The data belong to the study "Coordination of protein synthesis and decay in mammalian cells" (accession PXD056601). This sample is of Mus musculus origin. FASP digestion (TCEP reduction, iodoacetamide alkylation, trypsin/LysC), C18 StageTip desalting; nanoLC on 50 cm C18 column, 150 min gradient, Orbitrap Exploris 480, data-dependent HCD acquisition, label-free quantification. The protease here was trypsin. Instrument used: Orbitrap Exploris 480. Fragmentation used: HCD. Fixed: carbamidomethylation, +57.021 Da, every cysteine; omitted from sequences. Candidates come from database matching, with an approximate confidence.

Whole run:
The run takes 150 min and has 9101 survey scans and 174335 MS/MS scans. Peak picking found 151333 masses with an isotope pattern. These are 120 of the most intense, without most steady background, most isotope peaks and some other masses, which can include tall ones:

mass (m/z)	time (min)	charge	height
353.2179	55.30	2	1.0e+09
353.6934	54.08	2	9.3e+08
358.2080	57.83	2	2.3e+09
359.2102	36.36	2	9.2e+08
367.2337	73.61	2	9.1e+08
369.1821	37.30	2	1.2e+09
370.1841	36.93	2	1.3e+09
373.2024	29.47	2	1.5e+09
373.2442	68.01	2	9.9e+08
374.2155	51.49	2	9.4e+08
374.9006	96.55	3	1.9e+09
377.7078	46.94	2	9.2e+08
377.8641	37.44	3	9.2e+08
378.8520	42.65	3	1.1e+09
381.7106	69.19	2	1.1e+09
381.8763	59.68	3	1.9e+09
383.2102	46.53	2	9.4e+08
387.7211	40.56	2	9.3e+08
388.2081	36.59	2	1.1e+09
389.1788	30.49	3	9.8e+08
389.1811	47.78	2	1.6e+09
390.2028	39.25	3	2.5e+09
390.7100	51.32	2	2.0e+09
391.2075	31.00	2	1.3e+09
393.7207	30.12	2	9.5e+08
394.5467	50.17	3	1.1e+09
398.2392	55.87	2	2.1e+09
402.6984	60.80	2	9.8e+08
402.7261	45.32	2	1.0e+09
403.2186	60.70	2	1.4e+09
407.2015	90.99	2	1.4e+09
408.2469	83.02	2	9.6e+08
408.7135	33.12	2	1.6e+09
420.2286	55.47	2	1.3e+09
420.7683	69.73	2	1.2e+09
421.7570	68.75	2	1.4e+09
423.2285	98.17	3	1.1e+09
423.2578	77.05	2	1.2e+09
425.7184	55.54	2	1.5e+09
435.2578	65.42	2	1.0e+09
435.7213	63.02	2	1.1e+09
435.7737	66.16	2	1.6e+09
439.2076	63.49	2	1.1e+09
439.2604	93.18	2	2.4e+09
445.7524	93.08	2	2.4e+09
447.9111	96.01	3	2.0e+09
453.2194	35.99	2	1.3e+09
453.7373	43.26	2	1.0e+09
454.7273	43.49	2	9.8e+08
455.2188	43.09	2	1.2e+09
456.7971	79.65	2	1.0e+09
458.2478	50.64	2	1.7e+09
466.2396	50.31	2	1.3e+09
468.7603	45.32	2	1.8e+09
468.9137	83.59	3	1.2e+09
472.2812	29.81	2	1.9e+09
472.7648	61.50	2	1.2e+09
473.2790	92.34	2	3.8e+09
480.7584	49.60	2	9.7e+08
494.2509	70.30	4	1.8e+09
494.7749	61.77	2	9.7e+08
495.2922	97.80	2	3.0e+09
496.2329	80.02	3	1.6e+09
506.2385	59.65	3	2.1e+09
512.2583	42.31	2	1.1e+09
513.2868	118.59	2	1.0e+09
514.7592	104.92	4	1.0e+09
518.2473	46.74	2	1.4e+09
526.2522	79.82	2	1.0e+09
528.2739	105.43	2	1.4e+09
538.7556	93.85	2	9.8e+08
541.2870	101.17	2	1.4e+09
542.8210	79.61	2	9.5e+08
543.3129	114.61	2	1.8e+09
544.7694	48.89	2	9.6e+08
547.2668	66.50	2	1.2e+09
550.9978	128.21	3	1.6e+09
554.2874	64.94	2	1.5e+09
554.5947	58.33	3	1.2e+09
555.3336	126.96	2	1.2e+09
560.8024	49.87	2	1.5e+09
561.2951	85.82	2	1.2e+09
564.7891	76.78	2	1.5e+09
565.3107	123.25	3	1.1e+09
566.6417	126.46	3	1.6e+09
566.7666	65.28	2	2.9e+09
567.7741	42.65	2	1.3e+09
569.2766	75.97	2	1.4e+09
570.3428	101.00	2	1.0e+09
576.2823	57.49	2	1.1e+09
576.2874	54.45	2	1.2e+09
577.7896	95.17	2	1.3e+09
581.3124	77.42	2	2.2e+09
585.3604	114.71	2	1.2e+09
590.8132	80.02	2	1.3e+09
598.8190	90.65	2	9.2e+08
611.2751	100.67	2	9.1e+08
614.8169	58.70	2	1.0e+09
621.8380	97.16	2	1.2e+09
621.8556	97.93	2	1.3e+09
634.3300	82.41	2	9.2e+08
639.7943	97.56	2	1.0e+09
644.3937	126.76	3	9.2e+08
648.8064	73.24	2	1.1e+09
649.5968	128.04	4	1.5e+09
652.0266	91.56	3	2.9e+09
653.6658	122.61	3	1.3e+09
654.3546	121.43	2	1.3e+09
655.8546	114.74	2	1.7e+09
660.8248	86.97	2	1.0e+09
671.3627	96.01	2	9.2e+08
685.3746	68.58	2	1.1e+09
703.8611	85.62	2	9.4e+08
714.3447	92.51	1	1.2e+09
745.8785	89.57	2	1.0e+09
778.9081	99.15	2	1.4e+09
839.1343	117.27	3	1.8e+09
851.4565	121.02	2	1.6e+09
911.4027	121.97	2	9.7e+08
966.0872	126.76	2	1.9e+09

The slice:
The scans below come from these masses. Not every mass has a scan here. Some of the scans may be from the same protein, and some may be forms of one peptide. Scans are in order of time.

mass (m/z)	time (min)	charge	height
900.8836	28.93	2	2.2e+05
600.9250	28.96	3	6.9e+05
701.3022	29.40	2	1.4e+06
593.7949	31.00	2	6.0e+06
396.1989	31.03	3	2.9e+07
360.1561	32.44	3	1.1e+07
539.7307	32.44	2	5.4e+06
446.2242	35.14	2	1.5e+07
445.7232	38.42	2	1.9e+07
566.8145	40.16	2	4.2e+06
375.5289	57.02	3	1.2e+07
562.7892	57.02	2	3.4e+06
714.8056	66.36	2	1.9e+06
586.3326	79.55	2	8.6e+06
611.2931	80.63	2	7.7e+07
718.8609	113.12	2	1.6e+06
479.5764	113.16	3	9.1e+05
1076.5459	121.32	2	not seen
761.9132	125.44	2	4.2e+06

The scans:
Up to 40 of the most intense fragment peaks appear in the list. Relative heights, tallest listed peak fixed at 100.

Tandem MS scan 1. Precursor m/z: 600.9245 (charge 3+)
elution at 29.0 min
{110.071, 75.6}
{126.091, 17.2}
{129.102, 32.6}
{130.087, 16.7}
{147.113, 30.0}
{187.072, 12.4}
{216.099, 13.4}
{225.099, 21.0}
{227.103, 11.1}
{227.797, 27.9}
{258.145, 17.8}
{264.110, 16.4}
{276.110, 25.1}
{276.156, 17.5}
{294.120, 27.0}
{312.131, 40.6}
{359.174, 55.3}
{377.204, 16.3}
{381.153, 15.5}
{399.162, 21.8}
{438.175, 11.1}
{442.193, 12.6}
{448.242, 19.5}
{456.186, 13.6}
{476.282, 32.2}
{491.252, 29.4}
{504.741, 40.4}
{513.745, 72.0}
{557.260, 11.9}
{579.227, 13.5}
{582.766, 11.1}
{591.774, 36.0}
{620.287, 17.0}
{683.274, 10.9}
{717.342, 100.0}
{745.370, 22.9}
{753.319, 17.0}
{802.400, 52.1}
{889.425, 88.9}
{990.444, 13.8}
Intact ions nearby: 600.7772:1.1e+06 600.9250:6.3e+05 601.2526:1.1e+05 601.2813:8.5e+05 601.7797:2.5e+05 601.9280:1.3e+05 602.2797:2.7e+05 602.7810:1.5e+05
Matched peaks: y1 +K at 147.113, y2 +E at 276.156, y4 +SQ at 491.252, y5 +E at 620.287, y6 +P at 717.342, y6 2+ at 359.174, y9 +SGE at 990.444, b3 +QDH at 381.153, b6 +QSS at 683.274, y1-H2O at 129.102, y1-NH3 at 130.087, y2-H2O at 258.145, a2 at 216.099, int(PESQ) at 442.193, H immonium at 110.071
Plausible peptides:
- QDHQSSQSGEPESQEK, probability 0.99
From: Pre-mRNA-splicing factor 38B (Prpf38b, Q80SY5)
Likely co-fragmented peptide: SSHSGPAEATEK/2 at m/z 600.78, with b3 at 312.131, y3 at 377.204, b4 at 399.162, y4 at 448.242, b5 at 456.186, y7 at 745.370, b8 at 753.319, y8 at 802.400, y9 at 889.425

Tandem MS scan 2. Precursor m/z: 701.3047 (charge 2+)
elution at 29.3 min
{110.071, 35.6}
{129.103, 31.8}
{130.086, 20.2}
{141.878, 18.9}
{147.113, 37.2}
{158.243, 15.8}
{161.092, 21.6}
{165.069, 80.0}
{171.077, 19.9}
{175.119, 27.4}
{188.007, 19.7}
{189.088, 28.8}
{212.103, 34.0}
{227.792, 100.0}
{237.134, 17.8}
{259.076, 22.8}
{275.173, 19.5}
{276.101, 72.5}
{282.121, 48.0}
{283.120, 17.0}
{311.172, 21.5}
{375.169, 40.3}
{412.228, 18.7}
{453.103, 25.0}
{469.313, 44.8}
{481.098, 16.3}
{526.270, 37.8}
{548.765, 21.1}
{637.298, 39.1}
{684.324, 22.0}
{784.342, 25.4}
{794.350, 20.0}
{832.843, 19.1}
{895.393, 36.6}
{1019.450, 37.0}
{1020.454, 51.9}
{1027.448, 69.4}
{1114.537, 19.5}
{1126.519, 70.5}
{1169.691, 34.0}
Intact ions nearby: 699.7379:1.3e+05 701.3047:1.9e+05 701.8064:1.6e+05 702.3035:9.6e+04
Matched peaks: y1 +K at 147.113, y2 +Q at 275.173, y3 +H at 412.228, y5 +GG at 526.270, y9 at 1027.448, y10 +V at 1126.519, b2 +M(ox)Q at 276.101, b3 +V at 375.169, y1-H2O at 129.103, y1-NH3 at 130.086, y6-H2O at 637.298, y8-NH3 at 895.393, b2-CH4SO at 212.103, b2-NH3 at 259.076, b3-CH4SO at 311.172, H immonium at 110.071
Plausible peptides:
- M(ox)QVDQEEGGHQK, probability 0.99
From: Heat shock 70 kDa protein 4L (Hspa4l, P48722)

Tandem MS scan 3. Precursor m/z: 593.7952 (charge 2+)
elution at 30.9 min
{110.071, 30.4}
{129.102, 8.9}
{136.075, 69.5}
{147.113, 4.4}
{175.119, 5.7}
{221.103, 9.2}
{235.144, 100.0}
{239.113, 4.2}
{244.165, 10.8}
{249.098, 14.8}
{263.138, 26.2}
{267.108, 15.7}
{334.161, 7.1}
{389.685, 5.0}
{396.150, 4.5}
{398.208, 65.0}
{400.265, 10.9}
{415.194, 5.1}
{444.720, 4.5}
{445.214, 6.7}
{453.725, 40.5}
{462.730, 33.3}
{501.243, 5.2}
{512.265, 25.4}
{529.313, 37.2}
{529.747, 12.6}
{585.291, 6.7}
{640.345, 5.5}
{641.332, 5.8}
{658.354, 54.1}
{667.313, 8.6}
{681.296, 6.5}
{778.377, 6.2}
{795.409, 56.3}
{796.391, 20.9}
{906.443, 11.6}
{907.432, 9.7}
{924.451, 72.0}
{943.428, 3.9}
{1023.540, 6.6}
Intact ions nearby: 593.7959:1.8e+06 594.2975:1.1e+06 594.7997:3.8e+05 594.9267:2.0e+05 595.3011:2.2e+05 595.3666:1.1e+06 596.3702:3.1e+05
Matched peaks: y1 +K at 147.113, y2 +P at 244.165, y3 +R at 400.265, y4 +E at 529.313, y5 +E at 658.354, y6 +H at 795.409, y6 2+ at 398.208, y7 +E at 924.451, y7 2+ at 462.730, y8 2+ +V at 512.265, b2 +YV at 263.138, b7 at 943.428, y1-H2O at 129.102, y5-H2O at 640.345, y6-NH3 at 778.377, y7-H2O at 906.443, y7-NH3 at 907.432, y7-H2O 2+ at 453.725, a2 at 235.144, int(EH-CO) at 239.113, int(EH-H2O) at 249.098, int(EH) at 267.108, int(EHE) at 396.150, int(EER) at 415.194, H immonium at 110.071, Y immonium at 136.075
Plausible peptides:
- YVEHEERPK, probability 0.99
From: Heat shock 70 kDa protein 4L (Hspa4l, P48722)

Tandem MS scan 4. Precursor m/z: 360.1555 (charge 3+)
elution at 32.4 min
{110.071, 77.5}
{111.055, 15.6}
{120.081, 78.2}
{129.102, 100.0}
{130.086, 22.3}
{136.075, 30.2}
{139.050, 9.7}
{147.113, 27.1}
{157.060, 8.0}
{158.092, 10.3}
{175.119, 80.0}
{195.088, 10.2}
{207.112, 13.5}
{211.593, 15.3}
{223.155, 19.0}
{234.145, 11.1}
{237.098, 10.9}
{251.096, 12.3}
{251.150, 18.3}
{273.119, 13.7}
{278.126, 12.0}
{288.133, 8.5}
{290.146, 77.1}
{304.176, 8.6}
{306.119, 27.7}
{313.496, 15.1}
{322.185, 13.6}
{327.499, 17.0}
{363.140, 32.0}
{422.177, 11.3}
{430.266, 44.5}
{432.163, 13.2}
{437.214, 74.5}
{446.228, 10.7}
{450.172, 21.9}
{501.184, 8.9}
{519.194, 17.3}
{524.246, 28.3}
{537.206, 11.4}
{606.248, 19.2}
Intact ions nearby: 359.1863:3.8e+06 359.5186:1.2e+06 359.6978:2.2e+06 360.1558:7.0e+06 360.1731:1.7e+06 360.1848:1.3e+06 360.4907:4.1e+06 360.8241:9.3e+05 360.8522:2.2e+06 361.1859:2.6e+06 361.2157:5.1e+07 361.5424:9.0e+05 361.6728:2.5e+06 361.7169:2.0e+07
Matched peaks: y1 +R at 175.119, y2 +D at 290.146, y3 +F at 437.214, y4 +S at 524.246, y1-NH3 at 158.092, y2-NH3 at 273.119, b3-H2O at 306.119, b4-H2O at 363.140, b5-H2O at 450.172, b6-H2O at 537.206, int(GH) at 195.088, H immonium at 110.071, F immonium at 120.081
Plausible peptides:
- EGHGSSSFDR, probability 0.90
From: Pre-mRNA-splicing factor 38B (Prpf38b, Q80SY5)

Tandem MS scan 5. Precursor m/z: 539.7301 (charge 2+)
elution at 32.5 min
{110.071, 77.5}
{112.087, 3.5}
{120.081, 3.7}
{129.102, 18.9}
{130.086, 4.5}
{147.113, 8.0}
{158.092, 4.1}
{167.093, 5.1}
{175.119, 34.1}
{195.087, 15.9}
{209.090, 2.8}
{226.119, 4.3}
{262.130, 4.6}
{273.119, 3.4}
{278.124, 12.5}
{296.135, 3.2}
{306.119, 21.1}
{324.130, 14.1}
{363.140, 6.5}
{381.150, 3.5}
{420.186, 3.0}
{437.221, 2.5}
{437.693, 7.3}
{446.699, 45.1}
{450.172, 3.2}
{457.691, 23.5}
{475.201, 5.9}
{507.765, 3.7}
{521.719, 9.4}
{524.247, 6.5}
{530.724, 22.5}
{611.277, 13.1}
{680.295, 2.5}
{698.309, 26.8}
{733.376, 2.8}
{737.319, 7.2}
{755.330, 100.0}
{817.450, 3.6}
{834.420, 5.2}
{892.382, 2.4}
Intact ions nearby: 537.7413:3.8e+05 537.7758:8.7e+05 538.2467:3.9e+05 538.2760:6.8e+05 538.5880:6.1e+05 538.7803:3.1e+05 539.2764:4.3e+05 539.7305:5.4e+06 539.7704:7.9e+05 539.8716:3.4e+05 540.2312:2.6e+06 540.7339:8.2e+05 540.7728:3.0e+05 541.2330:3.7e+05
Matched peaks: y1 +R at 175.119, y4 +SFD at 524.247, y5 +S at 611.277, y6 +S at 698.309, y7 +G at 755.330, y8 +H at 892.382, y8 2+ at 446.699, b3 +EGH at 324.130, b4 +G at 381.150, y1-NH3 at 158.092, y2-NH3 at 273.119, y3-NH3 at 420.186, y6-H2O at 680.295, y7-H2O at 737.319, y8-H2O 2+ at 437.693, b3-H2O at 306.119, b4-H2O at 363.140, b5-H2O at 450.172, a3 at 296.135, precursor-H2O 2+ at 530.724, int(GH-CO) at 167.093, int(GH) at 195.087, H immonium at 110.071, R-NH3 immonium at 112.087, F immonium at 120.081
Plausible peptides:
- EGHGSSSFDR, probability 0.99
From: Pre-mRNA-splicing factor 38B (Prpf38b, Q80SY5)

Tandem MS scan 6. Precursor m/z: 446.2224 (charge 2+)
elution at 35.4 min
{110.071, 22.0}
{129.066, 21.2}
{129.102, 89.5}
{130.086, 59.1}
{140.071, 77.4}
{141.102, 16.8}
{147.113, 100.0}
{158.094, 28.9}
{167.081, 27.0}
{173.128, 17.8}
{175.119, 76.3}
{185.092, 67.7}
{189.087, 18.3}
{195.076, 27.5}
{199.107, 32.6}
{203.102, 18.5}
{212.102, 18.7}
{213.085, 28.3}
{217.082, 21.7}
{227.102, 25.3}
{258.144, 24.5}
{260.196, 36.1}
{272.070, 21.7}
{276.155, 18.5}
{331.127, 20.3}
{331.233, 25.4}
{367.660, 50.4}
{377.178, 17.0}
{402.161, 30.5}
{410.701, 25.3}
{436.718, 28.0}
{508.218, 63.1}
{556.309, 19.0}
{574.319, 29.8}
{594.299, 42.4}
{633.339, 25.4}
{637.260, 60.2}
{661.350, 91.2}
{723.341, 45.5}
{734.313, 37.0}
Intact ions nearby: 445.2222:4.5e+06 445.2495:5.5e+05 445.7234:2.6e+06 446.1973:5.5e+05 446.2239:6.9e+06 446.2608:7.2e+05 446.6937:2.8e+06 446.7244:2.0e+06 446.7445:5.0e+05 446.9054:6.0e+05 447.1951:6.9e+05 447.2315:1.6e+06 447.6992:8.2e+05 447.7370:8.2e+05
Matched peaks: y1 +K at 147.113, y2 +L at 260.196, y3 +A at 331.233, y5 +EN at 574.319, y6 +S at 661.350, y1-H2O at 129.102, y1-NH3 at 130.086, y5-H2O at 556.309, b2-H2O at 213.085, a2 at 203.102, int(SEN) at 331.127, int(SENA) at 402.161
Plausible peptides:
- ETSENALK, probability 0.99
From: Heat shock 70 kDa protein 4L (Hspa4l, P48722)

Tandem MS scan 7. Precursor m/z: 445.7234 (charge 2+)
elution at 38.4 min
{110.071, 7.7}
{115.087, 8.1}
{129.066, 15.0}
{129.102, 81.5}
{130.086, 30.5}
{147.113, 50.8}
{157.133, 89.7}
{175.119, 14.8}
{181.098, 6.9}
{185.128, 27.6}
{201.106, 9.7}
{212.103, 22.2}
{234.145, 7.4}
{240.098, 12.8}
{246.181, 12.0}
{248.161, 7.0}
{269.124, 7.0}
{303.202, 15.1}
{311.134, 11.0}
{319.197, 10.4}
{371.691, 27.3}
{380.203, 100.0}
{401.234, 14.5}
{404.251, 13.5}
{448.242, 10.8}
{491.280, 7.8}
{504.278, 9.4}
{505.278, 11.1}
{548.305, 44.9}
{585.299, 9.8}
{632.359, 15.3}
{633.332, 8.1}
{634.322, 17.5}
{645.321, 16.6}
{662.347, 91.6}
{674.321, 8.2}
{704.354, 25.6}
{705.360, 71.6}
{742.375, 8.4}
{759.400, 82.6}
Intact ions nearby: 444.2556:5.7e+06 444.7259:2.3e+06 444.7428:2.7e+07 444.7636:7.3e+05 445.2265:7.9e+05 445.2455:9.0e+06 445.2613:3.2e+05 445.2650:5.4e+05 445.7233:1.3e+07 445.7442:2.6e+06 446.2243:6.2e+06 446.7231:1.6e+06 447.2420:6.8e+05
Matched peaks: y1 +K at 147.113, y2 +V at 246.181, y3 +G at 303.202, y4 +T at 404.251, y5 +S at 491.280, y6 +G at 548.305, y7 +N at 662.347, y8 +P at 759.400, y8 2+ at 380.203, y1-H2O at 129.102, y1-NH3 at 130.086, y7-NH3 at 645.321, y8-NH3 at 742.375, y8-NH3 2+ at 371.691, a2 at 201.106, int(PN) at 212.103, int(PNG) at 269.124
Plausible peptides:
- MPNGSTGVK, probability 0.99
From: Heat shock 70 kDa protein 4L (Hspa4l, P48722)

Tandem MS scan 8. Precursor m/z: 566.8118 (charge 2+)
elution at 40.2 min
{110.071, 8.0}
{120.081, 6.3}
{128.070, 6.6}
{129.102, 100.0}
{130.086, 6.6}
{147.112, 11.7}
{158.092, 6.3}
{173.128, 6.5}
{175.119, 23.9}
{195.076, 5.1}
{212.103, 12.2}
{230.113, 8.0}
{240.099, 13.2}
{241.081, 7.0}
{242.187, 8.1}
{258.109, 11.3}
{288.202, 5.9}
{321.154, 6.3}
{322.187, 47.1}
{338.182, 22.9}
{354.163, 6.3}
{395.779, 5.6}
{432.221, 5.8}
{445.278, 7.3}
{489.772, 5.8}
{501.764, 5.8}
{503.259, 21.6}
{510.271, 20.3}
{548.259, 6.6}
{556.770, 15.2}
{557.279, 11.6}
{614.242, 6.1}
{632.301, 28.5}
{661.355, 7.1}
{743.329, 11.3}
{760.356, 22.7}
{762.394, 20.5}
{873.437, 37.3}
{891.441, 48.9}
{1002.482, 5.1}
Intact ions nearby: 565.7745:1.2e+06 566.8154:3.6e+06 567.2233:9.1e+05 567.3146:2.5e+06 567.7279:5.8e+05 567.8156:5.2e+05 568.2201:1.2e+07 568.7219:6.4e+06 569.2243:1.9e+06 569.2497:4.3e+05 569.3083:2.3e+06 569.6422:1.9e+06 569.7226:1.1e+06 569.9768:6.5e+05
Matched peaks: y1 +K at 147.112, y4 +NAL at 445.278, y6 +SE at 661.355, y7 +T at 762.394, y8 +E at 891.441, y9 2+ +K at 510.271, b2 +LK at 242.187, b8 at 873.437, y1-H2O at 129.102, y1-NH3 at 130.086, y9-NH3 2+ at 501.764
Plausible peptides:
- LKETSENALK, probability 0.99
From: Heat shock 70 kDa protein 4L (Hspa4l, P48722)
Likely co-fragmented peptide: QELQEAQER/2 at m/z 565.77, with y1 at 175.119, b2 at 258.109, y3 at 432.221, y4 at 503.259, y5 at 632.301, y6 at 760.356, y8 at 1002.482

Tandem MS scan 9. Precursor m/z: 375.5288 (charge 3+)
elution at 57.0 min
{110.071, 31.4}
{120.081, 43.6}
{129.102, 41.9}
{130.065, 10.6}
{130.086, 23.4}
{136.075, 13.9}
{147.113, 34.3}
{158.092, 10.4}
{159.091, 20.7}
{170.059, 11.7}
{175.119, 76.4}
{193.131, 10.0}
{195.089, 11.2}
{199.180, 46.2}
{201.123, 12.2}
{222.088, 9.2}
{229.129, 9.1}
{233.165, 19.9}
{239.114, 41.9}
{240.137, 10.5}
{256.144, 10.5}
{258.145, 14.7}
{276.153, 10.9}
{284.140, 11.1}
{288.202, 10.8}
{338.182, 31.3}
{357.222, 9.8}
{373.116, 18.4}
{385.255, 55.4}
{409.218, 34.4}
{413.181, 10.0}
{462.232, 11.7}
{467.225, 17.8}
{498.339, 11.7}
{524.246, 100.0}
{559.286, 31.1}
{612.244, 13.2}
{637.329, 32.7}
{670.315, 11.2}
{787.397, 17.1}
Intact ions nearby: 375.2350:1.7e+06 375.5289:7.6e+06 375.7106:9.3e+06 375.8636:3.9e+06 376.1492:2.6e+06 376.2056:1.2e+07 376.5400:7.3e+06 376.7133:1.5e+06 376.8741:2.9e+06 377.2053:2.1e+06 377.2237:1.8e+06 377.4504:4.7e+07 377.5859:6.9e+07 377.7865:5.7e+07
Matched peaks: y1 +K at 147.113, y2 +E at 276.153, y3 +W at 462.232, y4 +P at 559.286, y6 +VE at 787.397, b2 +VT at 201.123, b3 +H at 338.182, y1-H2O at 129.102, y1-NH3 at 130.086, y2-H2O at 258.145, y5-H2O at 670.315, int(EPW) at 413.181, int(THVE) at 467.225, H immonium at 110.071, W immonium at 159.091
Plausible peptides:
- VTHVEPWEK, probability 0.99
From: Pre-mRNA-splicing factor 38B (Prpf38b, Q80SY5)

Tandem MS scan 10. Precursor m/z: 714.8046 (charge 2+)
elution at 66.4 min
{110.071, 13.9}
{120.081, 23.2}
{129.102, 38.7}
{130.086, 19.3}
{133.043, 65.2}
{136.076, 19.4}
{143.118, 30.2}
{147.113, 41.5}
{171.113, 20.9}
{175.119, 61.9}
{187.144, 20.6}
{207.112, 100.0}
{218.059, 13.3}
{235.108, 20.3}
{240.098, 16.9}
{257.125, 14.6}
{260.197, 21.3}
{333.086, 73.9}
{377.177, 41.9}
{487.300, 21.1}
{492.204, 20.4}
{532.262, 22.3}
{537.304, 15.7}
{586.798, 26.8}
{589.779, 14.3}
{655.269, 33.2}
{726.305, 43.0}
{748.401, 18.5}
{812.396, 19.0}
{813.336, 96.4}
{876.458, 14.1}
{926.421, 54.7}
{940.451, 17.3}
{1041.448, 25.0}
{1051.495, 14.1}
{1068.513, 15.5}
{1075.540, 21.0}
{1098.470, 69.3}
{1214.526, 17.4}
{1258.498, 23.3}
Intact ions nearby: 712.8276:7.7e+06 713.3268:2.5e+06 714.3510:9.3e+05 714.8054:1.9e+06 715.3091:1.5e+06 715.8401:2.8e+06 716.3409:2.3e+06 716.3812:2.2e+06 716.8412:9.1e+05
Matched peaks: y1 +R at 175.119, y3 +SD at 377.177, y4 +D at 492.204, y5 +Y at 655.269, y6 +A at 726.305, y7 +S at 813.336, y8 +L at 926.421, y9 +D at 1041.448, y10 +G at 1098.470, y11 +C at 1258.498, b2 +VA at 171.113, a2 at 143.118, int(AY-CO) at 207.112, int(CG) at 218.059, int(AY) at 235.108, int(CGD) at 333.086, C(cam) immonium at 133.043, Y immonium at 136.076
Plausible peptides:
- VACGDLSAYDSDR, probability 0.99
From: tRNA (cytidine(32)/guanosine(34)-2'-O)-methyltransferase (Ftsj1, Q8CBC7)

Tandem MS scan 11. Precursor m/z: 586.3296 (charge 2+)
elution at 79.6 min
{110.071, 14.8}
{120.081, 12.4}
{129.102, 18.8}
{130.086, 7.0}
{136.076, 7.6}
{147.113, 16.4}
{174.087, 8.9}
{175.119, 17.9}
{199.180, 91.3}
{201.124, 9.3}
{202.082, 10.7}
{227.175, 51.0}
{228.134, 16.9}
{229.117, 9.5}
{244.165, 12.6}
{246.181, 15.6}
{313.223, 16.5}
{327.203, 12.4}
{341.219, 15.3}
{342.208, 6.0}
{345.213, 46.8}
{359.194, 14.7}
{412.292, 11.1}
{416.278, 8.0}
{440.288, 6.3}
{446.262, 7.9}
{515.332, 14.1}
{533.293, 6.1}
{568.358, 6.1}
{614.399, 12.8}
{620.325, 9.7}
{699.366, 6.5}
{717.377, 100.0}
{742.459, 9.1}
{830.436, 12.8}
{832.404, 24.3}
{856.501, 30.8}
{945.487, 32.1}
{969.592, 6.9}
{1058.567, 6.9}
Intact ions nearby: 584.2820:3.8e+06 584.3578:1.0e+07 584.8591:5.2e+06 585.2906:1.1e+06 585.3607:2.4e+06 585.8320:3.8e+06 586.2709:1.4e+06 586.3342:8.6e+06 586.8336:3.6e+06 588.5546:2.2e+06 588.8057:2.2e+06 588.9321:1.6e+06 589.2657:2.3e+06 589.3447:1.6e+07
Matched peaks: y1 +K at 147.113, y3 +PT at 345.213, y4 +T at 446.262, y5 +S at 533.293, y6 +S at 620.325, y7 +P at 717.377, y7 2+ at 359.194, y8 +D at 832.404, y9 +L at 945.487, y10 +L at 1058.567, b2 +LL at 227.175, y1-H2O at 129.102, y1-NH3 at 130.086, y3-H2O at 327.203, y7-H2O at 699.366, a2 at 199.180, int(LD-CO) at 201.124, int(LD) at 229.117
Plausible peptides:
- LLLDPSSTPTK, probability 0.99
From: Ragulator complex protein LAMTOR1 (Lamtor1, Q9CQ22)

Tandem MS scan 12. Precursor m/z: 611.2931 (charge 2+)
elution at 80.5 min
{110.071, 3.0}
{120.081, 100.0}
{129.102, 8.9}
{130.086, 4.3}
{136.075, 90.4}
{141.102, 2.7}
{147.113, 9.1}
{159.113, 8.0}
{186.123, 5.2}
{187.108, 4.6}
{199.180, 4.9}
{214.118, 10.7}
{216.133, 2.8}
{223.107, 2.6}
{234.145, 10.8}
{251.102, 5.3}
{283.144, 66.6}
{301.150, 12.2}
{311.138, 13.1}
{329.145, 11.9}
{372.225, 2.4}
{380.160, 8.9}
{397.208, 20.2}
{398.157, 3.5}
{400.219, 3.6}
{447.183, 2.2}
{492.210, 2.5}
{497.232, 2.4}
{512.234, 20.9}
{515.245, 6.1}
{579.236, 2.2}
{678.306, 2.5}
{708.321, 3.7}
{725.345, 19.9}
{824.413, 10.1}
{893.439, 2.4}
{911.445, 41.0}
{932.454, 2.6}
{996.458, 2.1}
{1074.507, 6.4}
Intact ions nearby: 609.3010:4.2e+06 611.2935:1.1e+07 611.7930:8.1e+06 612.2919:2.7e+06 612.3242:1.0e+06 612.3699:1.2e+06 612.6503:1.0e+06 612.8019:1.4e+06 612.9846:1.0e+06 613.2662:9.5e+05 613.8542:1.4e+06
Matched peaks: y1 +K at 147.113, y2 +S at 234.145, y3 +Y at 397.208, y4 +D at 512.234, y6 +NV at 725.345, y7 +V at 824.413, y8 +S at 911.445, y9 +Y at 1074.507, b2 +FY at 311.138, y1-H2O at 129.102, y1-NH3 at 130.086, y2-H2O at 216.133, y6-NH3 at 708.321, y8-H2O at 893.439, b3-H2O at 380.160, a2 at 283.144, int(SV-CO) at 159.113, int(VN-CO) at 186.123, int(SV) at 187.108, int(VN) at 214.118, int(YS-CO) at 223.107, int(YS) at 251.102, int(SVN) at 301.150, int(NVD) at 329.145, int(SVNV) at 400.219, int(NVDY) at 492.210, F immonium at 120.081, Y immonium at 136.075
Plausible peptides:
- FYSVNVDYSK, probability 0.99
From: Cytochrome c oxidase subunit NDUFA4 (Ndufa4, Q62425)

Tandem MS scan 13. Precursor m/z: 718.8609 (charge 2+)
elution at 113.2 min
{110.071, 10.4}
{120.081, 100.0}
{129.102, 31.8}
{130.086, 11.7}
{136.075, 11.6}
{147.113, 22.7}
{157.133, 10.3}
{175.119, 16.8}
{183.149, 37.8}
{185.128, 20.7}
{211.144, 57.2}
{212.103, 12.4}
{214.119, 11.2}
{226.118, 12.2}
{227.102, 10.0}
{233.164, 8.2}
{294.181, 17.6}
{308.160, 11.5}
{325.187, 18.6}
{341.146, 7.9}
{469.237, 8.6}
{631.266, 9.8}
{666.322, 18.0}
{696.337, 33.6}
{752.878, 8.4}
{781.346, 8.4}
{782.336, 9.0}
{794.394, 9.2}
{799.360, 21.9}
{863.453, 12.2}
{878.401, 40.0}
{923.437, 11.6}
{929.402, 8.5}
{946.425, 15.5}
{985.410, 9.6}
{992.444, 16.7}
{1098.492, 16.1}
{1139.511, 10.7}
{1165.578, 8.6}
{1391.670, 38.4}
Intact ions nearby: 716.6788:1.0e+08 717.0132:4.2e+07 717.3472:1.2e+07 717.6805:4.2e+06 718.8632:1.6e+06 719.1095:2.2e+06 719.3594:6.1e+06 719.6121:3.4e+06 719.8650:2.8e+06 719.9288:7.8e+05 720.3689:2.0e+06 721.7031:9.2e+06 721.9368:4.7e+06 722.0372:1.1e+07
Matched peaks: y1 +R at 175.119, y5 at 666.322, y6 +D at 781.346, y7 +P at 878.401, y8 +N at 992.444, y9 +F at 1139.511, b2 +LA at 185.128, a2 at 157.133, F immonium at 120.081
Plausible peptides:
- LALFNPDVSW(kyn)DR, probability 0.85
From: Cytochrome c oxidase subunit NDUFA4 (Ndufa4, Q62425)

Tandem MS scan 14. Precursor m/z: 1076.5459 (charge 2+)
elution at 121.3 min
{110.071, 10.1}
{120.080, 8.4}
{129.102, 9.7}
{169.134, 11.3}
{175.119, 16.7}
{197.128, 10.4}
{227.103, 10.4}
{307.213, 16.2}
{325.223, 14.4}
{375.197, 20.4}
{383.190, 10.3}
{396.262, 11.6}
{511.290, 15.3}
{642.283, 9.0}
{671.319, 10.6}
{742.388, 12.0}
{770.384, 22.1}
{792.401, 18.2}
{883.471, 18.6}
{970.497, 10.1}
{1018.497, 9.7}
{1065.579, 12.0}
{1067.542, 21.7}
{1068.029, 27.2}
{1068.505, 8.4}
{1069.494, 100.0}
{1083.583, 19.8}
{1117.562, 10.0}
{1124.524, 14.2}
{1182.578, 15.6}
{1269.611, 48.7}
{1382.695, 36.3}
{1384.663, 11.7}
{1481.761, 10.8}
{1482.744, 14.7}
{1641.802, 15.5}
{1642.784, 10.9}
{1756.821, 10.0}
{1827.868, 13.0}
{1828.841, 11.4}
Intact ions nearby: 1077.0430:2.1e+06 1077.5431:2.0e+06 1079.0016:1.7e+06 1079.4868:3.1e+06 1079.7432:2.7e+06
Matched peaks: y1 +R at 175.119, y3 +AE at 375.197, y9 at 1069.494, y10 +I at 1182.578, y11 +S at 1269.611, y12 +I at 1382.695, y13 +V at 1481.761, y14 +C at 1641.802, y15 +D at 1756.821, y16 +A at 1827.868, b3 +KPV at 325.223, b4 +A at 396.262, b5 +D at 511.290, b6 +C at 671.319, b7 +V at 770.384, b8 +I at 883.471, b9 +S at 970.497, b10 +I at 1083.583, b3-H2O at 307.213, b10-H2O at 1065.579, a7 at 742.388, precursor-H2O 2+ at 1067.542, precursor-NH3 2+ at 1068.029, int(PV-CO) at 169.134, int(PV) at 197.128, int(PVAD) at 383.190, F immonium at 120.080
Plausible peptides:
- KPVADCVISIPSFFTDAER, probability 0.99
From: Heat shock 70 kDa protein 4L (Hspa4l, P48722)

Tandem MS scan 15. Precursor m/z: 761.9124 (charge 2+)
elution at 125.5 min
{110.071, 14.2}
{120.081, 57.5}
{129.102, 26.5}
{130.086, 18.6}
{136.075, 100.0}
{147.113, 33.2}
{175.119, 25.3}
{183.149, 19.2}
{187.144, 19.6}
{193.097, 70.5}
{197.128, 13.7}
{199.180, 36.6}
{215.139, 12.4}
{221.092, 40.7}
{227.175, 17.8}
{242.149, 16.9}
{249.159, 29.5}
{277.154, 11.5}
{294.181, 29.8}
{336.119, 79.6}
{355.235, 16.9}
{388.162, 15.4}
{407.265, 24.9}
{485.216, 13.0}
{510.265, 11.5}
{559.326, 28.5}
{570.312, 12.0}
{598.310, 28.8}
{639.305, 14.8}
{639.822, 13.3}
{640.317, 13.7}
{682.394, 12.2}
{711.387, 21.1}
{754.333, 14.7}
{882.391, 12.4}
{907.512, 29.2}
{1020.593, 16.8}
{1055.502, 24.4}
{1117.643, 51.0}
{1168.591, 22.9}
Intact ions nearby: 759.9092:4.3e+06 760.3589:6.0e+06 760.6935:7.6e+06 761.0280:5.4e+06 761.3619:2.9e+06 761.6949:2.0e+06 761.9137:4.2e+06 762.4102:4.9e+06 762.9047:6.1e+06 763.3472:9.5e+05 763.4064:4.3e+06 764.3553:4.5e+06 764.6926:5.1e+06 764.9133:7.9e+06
Matched peaks: y1 +K at 147.113, y2 +F at 294.181, y3 +L at 407.265, y5 +FQ at 682.394, y8 +DEE at 1055.502, y9 +L at 1168.591, b2 +LL at 227.175, b3 +Q at 355.235, y1-H2O at 129.102, y1-NH3 at 130.086, y2-NH3 at 277.154, y10-H2O 2+ at 639.822, y10-NH3 2+ at 640.317, a2 at 199.180, F immonium at 120.081
Plausible peptides:
- LLQLDEEFQLFK, probability 0.99
From: tRNA (cytidine(32)/guanosine(34)-2'-O)-methyltransferase (Ftsj1, Q8CBC7)

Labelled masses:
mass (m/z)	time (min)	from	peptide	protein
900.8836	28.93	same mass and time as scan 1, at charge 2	QDHQSSQSGEPESQEK	Prpf38b
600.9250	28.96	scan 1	QDHQSSQSGEPESQEK	Prpf38b
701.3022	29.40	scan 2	M(ox)QVDQEEGGHQK	Hspa4l
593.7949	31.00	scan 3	YVEHEERPK	Hspa4l
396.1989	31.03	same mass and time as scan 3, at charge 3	YVEHEERPK	Hspa4l
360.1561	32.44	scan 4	EGHGSSSFDR	Prpf38b
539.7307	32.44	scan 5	EGHGSSSFDR	Prpf38b
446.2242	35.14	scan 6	ETSENALK	Hspa4l
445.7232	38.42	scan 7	MPNGSTGVK	Hspa4l
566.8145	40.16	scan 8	LKETSENALK	Hspa4l
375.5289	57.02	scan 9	VTHVEPWEK	Prpf38b
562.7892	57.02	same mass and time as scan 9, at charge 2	VTHVEPWEK	Prpf38b
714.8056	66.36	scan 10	VACGDLSAYDSDR	Ftsj1
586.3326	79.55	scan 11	LLLDPSSTPTK	Lamtor1
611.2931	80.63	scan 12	FYSVNVDYSK	Ndufa4
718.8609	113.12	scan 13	LALFNPDVSW(kyn)DR	Ndufa4
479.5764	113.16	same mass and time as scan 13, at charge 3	LALFNPDVSW(kyn)DR	Ndufa4
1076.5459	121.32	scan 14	KPVADCVISIPSFFTDAER	Hspa4l
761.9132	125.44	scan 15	LLQLDEEFQLFK	Ftsj1

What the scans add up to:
- Scans 1, 4, 5 and 9: 3 peptides of Pre-mRNA-splicing factor 38B (Prpf38b, Q80SY5). These scans cover residues 94-102, 285-294 and 518-533 of its 542 residues.
- Scans 2, 3, 6, 7, 8 and 14: 6 peptides of Heat shock 70 kDa protein 4L (Hspa4l, P48722). These scans cover residues 94-102, 125-153, 528-539 and 692-700 of its 838 residues.
- Scans 10 and 15: 2 peptides of tRNA (cytidine(32)/guanosine(34)-2'-O)-methyltransferase (Ftsj1, Q8CBC7). These scans cover residues 29-40 and 236-248 of its 324 residues.
- Scans 12 and 13: 2 peptides of Cytochrome c oxidase subunit NDUFA4 (Ndufa4, Q62425). These scans cover residues 36-47 and 65-74 of its 82 residues.